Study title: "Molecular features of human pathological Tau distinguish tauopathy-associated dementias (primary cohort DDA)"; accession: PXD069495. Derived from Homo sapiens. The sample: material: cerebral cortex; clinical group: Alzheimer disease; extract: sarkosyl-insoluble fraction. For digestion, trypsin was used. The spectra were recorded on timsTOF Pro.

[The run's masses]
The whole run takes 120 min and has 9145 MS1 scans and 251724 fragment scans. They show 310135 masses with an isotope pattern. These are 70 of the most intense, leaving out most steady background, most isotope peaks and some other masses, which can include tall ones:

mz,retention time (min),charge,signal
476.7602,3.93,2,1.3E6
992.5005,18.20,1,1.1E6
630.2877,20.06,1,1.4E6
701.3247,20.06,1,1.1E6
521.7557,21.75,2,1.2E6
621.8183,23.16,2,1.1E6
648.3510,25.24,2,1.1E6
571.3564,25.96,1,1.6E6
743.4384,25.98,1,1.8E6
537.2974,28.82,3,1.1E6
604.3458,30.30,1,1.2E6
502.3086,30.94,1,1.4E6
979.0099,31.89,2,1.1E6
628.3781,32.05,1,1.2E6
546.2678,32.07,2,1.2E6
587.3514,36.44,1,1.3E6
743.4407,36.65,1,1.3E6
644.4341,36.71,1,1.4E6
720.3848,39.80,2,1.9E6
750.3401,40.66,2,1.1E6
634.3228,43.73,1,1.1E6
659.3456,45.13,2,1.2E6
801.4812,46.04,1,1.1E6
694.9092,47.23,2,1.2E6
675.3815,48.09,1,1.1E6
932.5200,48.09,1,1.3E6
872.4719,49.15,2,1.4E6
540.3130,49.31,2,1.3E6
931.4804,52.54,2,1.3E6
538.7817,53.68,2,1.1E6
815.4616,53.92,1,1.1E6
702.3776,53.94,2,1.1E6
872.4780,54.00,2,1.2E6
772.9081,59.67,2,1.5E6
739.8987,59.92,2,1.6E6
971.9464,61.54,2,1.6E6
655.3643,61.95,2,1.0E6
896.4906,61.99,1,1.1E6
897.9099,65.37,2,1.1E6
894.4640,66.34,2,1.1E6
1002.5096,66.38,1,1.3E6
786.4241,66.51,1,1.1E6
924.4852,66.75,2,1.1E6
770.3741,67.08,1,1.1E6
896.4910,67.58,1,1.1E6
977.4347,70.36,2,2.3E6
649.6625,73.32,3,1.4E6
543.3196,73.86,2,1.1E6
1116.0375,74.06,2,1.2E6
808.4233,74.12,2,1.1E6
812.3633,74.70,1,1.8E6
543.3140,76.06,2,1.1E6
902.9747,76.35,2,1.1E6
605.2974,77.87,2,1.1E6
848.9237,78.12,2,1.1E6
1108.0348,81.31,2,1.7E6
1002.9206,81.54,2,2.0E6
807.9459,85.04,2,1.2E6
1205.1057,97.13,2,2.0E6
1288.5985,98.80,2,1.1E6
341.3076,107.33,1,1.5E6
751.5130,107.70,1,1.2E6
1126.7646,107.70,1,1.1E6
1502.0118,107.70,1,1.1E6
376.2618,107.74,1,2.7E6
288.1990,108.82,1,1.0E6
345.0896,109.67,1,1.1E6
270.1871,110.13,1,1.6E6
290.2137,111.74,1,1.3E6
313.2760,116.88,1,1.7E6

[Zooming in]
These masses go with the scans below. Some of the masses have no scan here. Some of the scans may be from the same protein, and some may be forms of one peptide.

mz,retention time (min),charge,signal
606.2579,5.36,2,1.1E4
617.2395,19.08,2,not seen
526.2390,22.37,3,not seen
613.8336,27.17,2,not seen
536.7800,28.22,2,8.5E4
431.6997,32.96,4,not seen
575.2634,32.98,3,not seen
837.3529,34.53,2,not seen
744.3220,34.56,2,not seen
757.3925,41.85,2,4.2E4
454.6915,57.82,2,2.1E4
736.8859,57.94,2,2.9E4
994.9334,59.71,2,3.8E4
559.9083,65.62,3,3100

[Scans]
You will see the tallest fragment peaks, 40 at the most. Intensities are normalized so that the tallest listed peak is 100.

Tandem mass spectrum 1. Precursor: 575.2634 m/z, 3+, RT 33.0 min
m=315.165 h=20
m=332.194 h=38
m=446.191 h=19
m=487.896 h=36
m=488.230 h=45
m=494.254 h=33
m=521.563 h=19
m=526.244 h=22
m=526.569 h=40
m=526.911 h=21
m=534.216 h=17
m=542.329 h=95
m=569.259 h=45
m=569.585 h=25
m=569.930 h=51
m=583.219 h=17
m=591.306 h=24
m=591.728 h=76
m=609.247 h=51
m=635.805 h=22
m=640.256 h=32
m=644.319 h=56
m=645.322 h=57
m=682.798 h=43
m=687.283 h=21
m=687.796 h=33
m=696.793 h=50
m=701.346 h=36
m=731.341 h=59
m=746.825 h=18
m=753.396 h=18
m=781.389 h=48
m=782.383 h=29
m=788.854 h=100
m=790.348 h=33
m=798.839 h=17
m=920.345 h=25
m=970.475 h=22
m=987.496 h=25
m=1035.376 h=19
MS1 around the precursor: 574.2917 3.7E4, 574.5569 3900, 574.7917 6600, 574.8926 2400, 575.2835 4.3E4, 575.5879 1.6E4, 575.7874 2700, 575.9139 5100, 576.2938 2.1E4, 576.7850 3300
Annotation: 315.17 y3-NH3, 332.19 y3, 487.90 y11+++, 488.23 y11+++ 13C, 494.25 y8++, 534.22 b7++, 542.33 y5, 569.26 p-H2O+++, 569.59 p-NH3+++, 583.22 b8-NH3++, 591.73 b8++, 609.25 YC[Propionamide]RD internal, 635.81 y10-NH3++, 640.26 b9++, 644.32 y10++, 687.80 b10-H2O++, 696.79 b10++, 731.34 y11++, 788.85 y12++, 970.48 y8-NH3, 987.50 y8
Sequences that fit:
* FDC[Propionamide]HYC[Propionamide]RDPLQGK: 99%
Source protein: Four and a half LIM domains protein 1 (FHL1, Q13642)

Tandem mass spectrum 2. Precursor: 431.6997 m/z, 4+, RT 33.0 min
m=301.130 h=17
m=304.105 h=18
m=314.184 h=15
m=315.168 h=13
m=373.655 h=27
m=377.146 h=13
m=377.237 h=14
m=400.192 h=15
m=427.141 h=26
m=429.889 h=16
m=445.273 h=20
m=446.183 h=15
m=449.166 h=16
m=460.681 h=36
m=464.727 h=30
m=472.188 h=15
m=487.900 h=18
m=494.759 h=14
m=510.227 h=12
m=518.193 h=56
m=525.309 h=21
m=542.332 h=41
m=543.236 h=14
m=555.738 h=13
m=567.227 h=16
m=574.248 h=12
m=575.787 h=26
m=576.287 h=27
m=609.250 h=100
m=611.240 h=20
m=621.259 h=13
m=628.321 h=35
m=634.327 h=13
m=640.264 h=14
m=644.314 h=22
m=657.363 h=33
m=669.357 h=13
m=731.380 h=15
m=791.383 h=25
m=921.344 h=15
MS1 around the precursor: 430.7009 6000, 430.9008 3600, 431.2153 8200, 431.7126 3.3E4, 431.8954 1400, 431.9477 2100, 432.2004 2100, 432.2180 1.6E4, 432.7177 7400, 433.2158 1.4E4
Same neutral mass as scan 1, in a different charge state and at about the same time. The peaks in common include scan 1's b9++, y5, y10++ and y11+++.
Annotation: 314.18 y3-H2O, 315.17 y3-NH3, 427.14 DC[Propionamide]H internal, 445.27 y4, 446.18 C[Propionamide]RD internal, 487.90 y11+++, 525.31 y5-NH3, 542.33 y5, 543.24 C[Propionamide]RDP internal, 575.79 y9++, 576.29 y9++ 13C, 609.25 YC[Propionamide]RD internal, 640.26 b9++, 644.31 y10++, 657.36 y6
Sequences that fit:
* FDC[Propionamide]HYC[Propionamide]RDPLQGK: 99%
Source protein: Four and a half LIM domains protein 1 (FHL1, Q13642)

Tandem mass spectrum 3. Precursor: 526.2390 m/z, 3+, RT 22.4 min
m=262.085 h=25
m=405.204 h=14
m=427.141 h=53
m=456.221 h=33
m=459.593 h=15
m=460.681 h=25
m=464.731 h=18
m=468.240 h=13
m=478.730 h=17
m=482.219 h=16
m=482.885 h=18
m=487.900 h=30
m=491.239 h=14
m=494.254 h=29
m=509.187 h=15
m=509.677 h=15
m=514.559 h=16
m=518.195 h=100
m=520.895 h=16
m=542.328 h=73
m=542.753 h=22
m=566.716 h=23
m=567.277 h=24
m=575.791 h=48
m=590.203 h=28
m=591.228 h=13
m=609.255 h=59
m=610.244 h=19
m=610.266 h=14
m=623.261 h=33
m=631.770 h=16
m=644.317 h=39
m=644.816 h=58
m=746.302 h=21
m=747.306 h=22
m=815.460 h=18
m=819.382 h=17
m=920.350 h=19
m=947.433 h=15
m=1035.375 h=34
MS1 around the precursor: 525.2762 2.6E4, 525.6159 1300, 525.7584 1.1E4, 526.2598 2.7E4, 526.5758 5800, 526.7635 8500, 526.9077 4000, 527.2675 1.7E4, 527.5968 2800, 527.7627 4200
Compared with scan 1, the neutral mass is about 147.07 Da lighter. Shared peaks include scan 1's y5, y8++ and y10++. Shifted by that mass, divided by the ion's charge: scan 1's b7++ to 460.68 (b6++ here), b8++ to 518.20 (b7++ here), b9++ to 566.72 (b8++ here), b10++ to 623.26 (b9++ here).
Annotation: 262.09 a2, 427.14 b3, 460.68 b6++, 494.25 y8++, 509.19 b7-H2O++, 509.68 b7-NH3++, 518.20 b7++, 542.33 y5, 566.72 b8++, 567.28 y9-NH3++, 575.79 y9++, 590.20 b4, 623.26 b9++, 644.32 y10++, 644.82 y10++ 13C, 920.35 b6, 1035.38 b7
Sequences that fit:
* DC[Propionamide]HYC[Propionamide]RDPLQGK: 99%
Source protein: Four and a half LIM domains protein 1 (FHL1, Q13642)

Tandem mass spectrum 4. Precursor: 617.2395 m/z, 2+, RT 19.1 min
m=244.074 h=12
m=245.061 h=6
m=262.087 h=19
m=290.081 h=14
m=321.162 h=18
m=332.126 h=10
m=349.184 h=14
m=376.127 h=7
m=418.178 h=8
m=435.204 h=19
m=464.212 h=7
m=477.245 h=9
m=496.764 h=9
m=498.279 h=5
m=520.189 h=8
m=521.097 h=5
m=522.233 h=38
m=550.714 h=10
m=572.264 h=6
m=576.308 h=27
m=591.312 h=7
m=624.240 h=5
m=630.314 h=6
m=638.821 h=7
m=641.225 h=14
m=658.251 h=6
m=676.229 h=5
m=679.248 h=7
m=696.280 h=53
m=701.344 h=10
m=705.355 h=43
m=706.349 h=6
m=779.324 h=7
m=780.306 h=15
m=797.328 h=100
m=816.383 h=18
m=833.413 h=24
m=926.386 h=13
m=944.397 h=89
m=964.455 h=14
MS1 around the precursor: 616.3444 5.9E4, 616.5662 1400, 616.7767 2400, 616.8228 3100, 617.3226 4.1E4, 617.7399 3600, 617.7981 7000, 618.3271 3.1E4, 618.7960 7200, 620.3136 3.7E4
Annotation: 262.09 a2, 290.08 b2, 321.16 y2, 376.13 C[Propionamide]SN internal, 418.18 y3-NH3, 435.20 y3, 520.19 b4-H2O, 522.23 y4, 679.25 y5-NH3, 696.28 y5, 779.32 y6-H2O, 780.31 y6-NH3, 797.33 y6, 926.39 y7-H2O, 944.40 y7
Sequences that fit:
* DC[Propionamide]FTC[Propionamide]SNC[Propionamide]K: 99%
Source protein: Four and a half LIM domains protein 1 (FHL1, Q13642)

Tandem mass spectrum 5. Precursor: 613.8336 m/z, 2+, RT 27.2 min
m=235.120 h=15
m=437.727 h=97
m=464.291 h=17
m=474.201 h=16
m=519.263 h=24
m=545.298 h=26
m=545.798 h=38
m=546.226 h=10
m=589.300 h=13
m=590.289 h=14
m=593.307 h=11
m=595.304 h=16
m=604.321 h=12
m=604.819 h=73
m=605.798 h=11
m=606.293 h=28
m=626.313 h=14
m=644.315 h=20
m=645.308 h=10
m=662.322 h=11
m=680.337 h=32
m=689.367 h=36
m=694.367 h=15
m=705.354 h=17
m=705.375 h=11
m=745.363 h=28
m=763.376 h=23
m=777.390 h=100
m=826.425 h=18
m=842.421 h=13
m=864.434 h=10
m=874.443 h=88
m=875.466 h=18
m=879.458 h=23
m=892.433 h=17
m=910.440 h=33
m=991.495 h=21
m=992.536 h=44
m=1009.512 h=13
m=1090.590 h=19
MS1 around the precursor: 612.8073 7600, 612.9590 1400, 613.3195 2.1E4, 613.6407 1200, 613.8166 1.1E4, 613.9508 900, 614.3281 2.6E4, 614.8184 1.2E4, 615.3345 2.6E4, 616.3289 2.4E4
Annotation: 235.12 b2, 464.29 y4, 545.30 y10++, 604.82 p-H2O++, 626.31 PLANET internal, 644.32 b6-H2O, 645.31 b6-NH3, 662.32 b6, 694.37 y6, 745.36 b7-H2O, 763.38 b7, 879.46 y8, 892.43 b8-H2O, 910.44 b8, 991.50 b9-H2O, 992.54 y9, 1009.51 b9
Sequences that fit:
* HPLANETFVAK: 99%
Source protein: Four and a half LIM domains protein 1 (FHL1, Q13642)

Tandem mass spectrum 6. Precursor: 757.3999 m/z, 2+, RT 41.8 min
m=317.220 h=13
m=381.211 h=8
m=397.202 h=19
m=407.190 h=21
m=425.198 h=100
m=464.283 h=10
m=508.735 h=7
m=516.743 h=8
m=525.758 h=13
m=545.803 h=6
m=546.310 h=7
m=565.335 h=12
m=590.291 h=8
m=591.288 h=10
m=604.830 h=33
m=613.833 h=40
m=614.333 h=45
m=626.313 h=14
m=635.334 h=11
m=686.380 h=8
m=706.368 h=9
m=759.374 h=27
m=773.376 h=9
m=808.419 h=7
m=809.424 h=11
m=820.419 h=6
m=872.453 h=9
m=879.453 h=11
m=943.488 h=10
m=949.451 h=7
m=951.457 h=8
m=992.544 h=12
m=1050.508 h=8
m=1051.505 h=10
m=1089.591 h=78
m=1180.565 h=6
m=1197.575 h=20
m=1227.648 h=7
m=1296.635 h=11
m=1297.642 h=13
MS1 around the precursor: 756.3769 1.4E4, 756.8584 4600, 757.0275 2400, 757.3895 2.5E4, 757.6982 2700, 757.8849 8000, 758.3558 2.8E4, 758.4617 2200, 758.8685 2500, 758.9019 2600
Relative to scan 5, the neutral mass is about 287.13 Da heavier. Shared peaks include scan 5's y4, y8 and y9. Moved by the same mass: scan 5's b6 to 949.45 (b8 here), b7 to 1050.51 (b9 here), b8 to 1197.58 (b10 here), b9 to 1296.64 (b11 here).
Annotation: 317.22 y3, 397.20 a3, 407.19 b3-H2O, 425.20 b3, 464.28 y4, 516.74 b9-H2O++, 525.76 b9++, 565.34 y5, 590.29 b10-H2O++, 604.83 y11-H2O++, 613.83 y11++, 614.33 y11++ 13C, 626.31 PLANET internal, 635.33 b5, 706.37 b6, 808.42 y7, 820.42 b7, 879.45 y8, 949.45 b8, 992.54 y9, 1050.51 b9, 1051.51 b9 13C, 1089.59 y10, 1180.57 b10-NH3, 1197.58 b10, 1296.64 b11, 1297.64 b11 13C
Sequences that fit:
* C[Propionamide]LHPLANETFVAK: 99%
Source protein: Four and a half LIM domains protein 1 (FHL1, Q13642)

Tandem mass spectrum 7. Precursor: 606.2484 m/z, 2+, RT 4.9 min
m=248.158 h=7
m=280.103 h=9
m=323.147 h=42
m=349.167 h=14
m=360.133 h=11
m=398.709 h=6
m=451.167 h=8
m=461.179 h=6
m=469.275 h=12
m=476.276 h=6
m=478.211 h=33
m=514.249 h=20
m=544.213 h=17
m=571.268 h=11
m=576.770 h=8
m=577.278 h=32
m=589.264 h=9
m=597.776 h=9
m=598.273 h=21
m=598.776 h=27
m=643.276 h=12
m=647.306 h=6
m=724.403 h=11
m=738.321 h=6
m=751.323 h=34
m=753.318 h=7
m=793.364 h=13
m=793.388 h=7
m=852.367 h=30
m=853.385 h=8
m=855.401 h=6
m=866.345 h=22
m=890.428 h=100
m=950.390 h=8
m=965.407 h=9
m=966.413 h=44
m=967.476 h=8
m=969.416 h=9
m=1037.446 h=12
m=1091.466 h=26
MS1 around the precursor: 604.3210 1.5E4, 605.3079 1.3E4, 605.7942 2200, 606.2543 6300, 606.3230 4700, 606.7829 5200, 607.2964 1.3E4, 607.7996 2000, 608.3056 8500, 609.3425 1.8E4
Annotation: 349.17 y2, 360.13 b3, 461.18 b4, 478.21 y3, 577.28 y4, 751.32 y5, 852.37 y6, 966.41 y7, 1037.45 y8
Sequences that fit:
* C[Propionamide]ANTC[Propionamide]VEC[Propionamide]R: 99%
Source protein: Four and a half LIM domains protein 1 (FHL1, Q13642)

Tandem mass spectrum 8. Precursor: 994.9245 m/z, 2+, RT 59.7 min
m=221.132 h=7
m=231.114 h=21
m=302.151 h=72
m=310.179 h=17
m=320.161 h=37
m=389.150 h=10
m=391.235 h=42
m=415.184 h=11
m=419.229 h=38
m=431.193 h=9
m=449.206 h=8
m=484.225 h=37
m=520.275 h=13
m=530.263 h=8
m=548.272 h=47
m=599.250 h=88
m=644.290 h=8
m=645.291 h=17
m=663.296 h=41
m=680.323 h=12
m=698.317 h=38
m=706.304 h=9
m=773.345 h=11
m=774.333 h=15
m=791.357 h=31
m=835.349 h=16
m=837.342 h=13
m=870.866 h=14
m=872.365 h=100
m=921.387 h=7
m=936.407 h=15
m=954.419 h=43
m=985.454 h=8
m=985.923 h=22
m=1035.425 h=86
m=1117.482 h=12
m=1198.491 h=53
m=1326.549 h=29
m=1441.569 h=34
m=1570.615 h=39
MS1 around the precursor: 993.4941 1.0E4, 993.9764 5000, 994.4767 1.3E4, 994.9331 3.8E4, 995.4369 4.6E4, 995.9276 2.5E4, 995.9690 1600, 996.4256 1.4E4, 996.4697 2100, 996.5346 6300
Annotation: 221.13 a2, 231.11 b2-H2O, 302.15 b3-H2O, 310.18 y2, 320.16 b3, 389.15 C[Propionamide]VD internal, 391.24 a4, 415.18 AVED internal, 419.23 b4, 484.23 y3, 520.28 a5, 530.26 b5-H2O, 548.27 b5, 599.25 y4, 645.29 b6-H2O, 663.30 b6, 698.32 y5, 773.35 b7-H2O, 774.33 b7-NH3, 791.36 b7, 835.35 y12++, 870.87 y13++, 872.37 y6, 921.39 y14++, 936.41 b8-H2O, 954.42 b8, 985.92 p-H2O++, 1035.43 y7, 1117.48 b9, 1198.49 y8, 1326.55 y9, 1441.57 y10, 1570.62 y11
Sequences that fit:
* FTAVEDQYYC[Propionamide]VDC[Propionamide]YK: 99%
Source protein: Four and a half LIM domains protein 1 (FHL1, Q13642)

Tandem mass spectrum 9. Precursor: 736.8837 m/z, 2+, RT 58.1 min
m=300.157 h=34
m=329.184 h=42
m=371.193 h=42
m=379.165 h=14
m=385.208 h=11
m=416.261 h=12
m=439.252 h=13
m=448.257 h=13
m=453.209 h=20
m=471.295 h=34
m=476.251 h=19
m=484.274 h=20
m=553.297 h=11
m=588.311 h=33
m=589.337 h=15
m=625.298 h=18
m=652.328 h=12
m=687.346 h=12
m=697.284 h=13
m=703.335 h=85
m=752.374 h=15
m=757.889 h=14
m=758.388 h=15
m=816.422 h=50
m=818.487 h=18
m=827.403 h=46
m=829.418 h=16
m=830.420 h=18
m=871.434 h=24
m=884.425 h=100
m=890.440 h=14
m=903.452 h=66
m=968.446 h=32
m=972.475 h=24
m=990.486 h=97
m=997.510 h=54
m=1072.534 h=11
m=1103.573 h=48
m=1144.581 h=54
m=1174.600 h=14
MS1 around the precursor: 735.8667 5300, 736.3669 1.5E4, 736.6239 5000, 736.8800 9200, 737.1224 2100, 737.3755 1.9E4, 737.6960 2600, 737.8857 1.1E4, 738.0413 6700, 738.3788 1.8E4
Annotation: 329.18 b3, 448.26 a4, 476.25 b4, 589.34 b5, 827.40 y6, 884.43 y7, 990.49 b9-NH3, 997.51 y8, 1144.58 y9
Sequences that fit:
* SQIFIGPTYYQR: 85%
* something unlisted: 15%
Source protein: DNA-directed RNA polymerase II subunit RPB2 (POLR2B, P30876)

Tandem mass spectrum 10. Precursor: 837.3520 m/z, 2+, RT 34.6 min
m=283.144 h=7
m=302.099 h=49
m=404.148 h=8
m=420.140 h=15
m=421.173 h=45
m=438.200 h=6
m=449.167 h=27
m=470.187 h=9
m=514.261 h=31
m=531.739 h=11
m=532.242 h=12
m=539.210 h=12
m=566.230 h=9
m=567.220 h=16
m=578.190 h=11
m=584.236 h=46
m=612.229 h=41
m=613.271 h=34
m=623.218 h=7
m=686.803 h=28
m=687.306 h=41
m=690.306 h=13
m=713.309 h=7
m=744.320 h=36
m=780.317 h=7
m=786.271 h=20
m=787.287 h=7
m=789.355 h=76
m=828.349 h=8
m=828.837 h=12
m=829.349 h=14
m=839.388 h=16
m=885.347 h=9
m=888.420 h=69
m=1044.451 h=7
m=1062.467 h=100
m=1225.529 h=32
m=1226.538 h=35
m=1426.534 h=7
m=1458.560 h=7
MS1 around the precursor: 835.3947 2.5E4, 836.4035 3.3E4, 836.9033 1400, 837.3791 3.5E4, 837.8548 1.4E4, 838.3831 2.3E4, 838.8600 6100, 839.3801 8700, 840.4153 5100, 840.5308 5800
Annotation: 302.10 b3, 421.17 a4, 449.17 b4, 514.26 y4, 531.74 y8++, 532.24 y8++ 13C, 584.24 a5, 612.23 b5, 613.27 y9++, 686.80 y10++, 687.31 y10++ 13C, 744.32 y11++, 786.27 b6, 789.36 y6, 828.35 p-H2O++, 828.84 p-NH3++, 885.35 b7, 888.42 y7, 1044.45 y8-H2O, 1062.47 y8, 1225.53 y9, 1226.54 y9 13C, 1426.53 b11
Sequences that fit:
* GEDFYC[Propionamide]VTC[Propionamide]HETK: 99%
Source protein: Four and a half LIM domains protein 1 (FHL1, Q13642)

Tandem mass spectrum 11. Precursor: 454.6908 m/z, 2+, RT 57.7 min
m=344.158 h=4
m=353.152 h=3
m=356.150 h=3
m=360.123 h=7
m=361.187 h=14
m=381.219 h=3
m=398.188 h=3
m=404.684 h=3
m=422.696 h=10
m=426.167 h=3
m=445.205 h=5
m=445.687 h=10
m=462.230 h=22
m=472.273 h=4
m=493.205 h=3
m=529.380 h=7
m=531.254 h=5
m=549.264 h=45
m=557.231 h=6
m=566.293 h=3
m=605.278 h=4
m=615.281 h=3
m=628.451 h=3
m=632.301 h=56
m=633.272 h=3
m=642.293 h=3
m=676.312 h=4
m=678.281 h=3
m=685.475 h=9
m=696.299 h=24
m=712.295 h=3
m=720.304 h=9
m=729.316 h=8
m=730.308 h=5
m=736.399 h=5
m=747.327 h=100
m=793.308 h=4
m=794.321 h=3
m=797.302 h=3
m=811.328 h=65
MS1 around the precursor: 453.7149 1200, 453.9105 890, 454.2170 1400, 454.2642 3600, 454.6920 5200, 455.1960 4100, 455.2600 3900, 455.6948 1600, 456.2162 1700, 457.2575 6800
Annotation: none made
Sequences that fit: unidentified

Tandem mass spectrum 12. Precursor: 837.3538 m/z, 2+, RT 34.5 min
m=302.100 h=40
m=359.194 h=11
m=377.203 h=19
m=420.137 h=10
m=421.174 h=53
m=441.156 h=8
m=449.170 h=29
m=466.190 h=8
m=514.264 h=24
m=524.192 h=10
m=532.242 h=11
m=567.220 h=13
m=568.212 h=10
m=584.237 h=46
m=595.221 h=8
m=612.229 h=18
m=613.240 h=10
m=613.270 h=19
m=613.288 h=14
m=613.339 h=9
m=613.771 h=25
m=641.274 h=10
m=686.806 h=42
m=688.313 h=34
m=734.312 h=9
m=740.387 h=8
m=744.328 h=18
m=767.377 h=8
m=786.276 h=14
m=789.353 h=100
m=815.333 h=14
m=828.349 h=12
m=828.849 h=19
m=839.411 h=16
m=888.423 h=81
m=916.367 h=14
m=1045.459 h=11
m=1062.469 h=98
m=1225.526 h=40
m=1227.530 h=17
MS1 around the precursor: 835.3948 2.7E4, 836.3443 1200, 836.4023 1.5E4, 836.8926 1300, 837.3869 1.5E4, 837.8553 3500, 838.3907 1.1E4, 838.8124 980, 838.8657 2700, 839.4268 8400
The same precursor as scan 10 and at about the same time. Recurring here: that scan's y4, y6, y7, y8, y9, y9++, y10++ and y11++.
Annotation: 302.10 b3, 359.19 y3-H2O, 377.20 y3, 421.17 a4, 441.16 C[Propionamide]HE internal, 449.17 b4, 514.26 y4, 584.24 a5, 612.23 b5, 613.27 y9++, 613.77 y9++ 13C, 686.81 y10++, 688.31 y5, 744.33 y11++, 786.28 b6, 789.35 y6, 828.35 p-H2O++, 828.85 p-NH3++, 888.42 y7, 1045.46 y8-NH3, 1062.47 y8, 1225.53 y9
Sequences that fit:
* GEDFYC[Propionamide]VTC[Propionamide]HETK: 99%
Source protein: Four and a half LIM domains protein 1 (FHL1, Q13642)

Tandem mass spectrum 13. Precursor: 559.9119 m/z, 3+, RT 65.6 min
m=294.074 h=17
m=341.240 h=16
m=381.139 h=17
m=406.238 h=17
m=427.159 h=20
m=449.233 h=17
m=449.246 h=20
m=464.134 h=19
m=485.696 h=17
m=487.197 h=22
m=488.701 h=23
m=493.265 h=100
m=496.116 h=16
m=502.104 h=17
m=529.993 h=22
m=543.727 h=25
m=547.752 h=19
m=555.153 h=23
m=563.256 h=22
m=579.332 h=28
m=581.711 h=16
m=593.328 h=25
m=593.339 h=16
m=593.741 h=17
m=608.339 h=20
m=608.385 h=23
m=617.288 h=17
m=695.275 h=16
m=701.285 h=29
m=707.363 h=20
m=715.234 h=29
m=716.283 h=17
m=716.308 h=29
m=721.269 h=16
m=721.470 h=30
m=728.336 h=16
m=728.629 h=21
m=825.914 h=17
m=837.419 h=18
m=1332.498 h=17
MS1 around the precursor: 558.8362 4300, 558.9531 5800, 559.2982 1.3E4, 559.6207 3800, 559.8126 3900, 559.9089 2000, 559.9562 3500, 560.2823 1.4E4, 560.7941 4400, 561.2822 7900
Annotation: 593.74 y12-NH3++, 716.31 b11
Sequences that fit:
* SAGGSGGAGGGEQNGQEEK picked at isotope +1: 40%
* something unlisted: 60%
Source protein: Mothers against decapentaplegic homolog 2 (SMAD2, Q15796), if the peptide is right

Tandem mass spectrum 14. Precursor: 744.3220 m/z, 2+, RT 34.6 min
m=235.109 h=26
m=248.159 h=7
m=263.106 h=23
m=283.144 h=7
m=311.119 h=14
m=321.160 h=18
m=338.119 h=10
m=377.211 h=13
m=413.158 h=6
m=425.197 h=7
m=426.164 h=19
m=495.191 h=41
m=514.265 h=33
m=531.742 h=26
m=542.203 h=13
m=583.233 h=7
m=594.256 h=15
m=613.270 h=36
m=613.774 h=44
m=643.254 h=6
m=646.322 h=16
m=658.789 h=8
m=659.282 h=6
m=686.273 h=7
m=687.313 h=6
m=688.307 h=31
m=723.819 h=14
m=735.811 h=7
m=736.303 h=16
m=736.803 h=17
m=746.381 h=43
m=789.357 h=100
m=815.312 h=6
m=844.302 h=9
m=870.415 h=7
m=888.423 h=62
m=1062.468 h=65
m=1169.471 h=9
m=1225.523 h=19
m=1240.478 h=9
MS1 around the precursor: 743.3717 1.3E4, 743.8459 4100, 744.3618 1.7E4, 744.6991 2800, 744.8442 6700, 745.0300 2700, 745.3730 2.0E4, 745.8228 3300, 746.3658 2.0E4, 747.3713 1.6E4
Relative to scan 10, the neutral mass is about 186.06 Da lighter. Recurring here: scan 10's y4, y6, y7, y8, y8++, y9 and y9++. Shifted by that mass: that scan's b4 to 263.11 (b2 here), b5 to 426.16 (b3 here), b11 to 1240.48 (b9 here).
Annotation: 235.11 a2, 248.16 y2, 263.11 b2, 338.12 YC[Propionamide] internal, 413.16 TC[Propionamide]H internal, 426.16 b3, 514.27 y4, 531.74 y8++, 542.20 TC[Propionamide]HE internal, 613.27 y9++, 613.77 y9++ 13C, 688.31 y5, 735.81 p-NH3++, 789.36 y6, 870.42 y7-H2O, 888.42 y7, 1062.47 y8, 1225.52 y9, 1240.48 b9
Sequences that fit:
* DFYC[Propionamide]VTC[Propionamide]HETK: 99%
Source protein: Four and a half LIM domains protein 1 (FHL1, Q13642)

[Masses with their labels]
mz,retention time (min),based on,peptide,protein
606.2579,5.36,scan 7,C[Propionamide]ANTC[Propionamide]VEC[Propionamide]R,FHL1
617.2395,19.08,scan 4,DC[Propionamide]FTC[Propionamide]SNC[Propionamide]K,FHL1
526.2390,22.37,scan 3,DC[Propionamide]HYC[Propionamide]RDPLQGK,FHL1
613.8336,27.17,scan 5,HPLANETFVAK,FHL1
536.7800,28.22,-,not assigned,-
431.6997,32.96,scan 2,FDC[Propionamide]HYC[Propionamide]RDPLQGK,FHL1
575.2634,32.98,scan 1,FDC[Propionamide]HYC[Propionamide]RDPLQGK,FHL1
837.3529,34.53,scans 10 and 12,GEDFYC[Propionamide]VTC[Propionamide]HETK,FHL1
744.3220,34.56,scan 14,DFYC[Propionamide]VTC[Propionamide]HETK,FHL1
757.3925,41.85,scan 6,C[Propionamide]LHPLANETFVAK,FHL1
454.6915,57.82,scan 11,not assigned,-
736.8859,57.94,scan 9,SQIFIGPTYYQR,POLR2B
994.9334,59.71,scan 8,FTAVEDQYYC[Propionamide]VDC[Propionamide]YK,FHL1
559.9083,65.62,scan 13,SAGGSGGAGGGEQNGQEEK picked at isotope +1 (only a guess),"SMAD2, if the peptide is right"

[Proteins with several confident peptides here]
- Scans 1, 2, 3, 4, 5, 6, 7, 8, 10, 12 and 14: 9 peptides of Four and a half LIM domains protein 1 (FHL1, Q13642). These scans cover residues 5-17, 36-44, 71-83, 125-133, 145-157 and 200-214 of its 323 residues.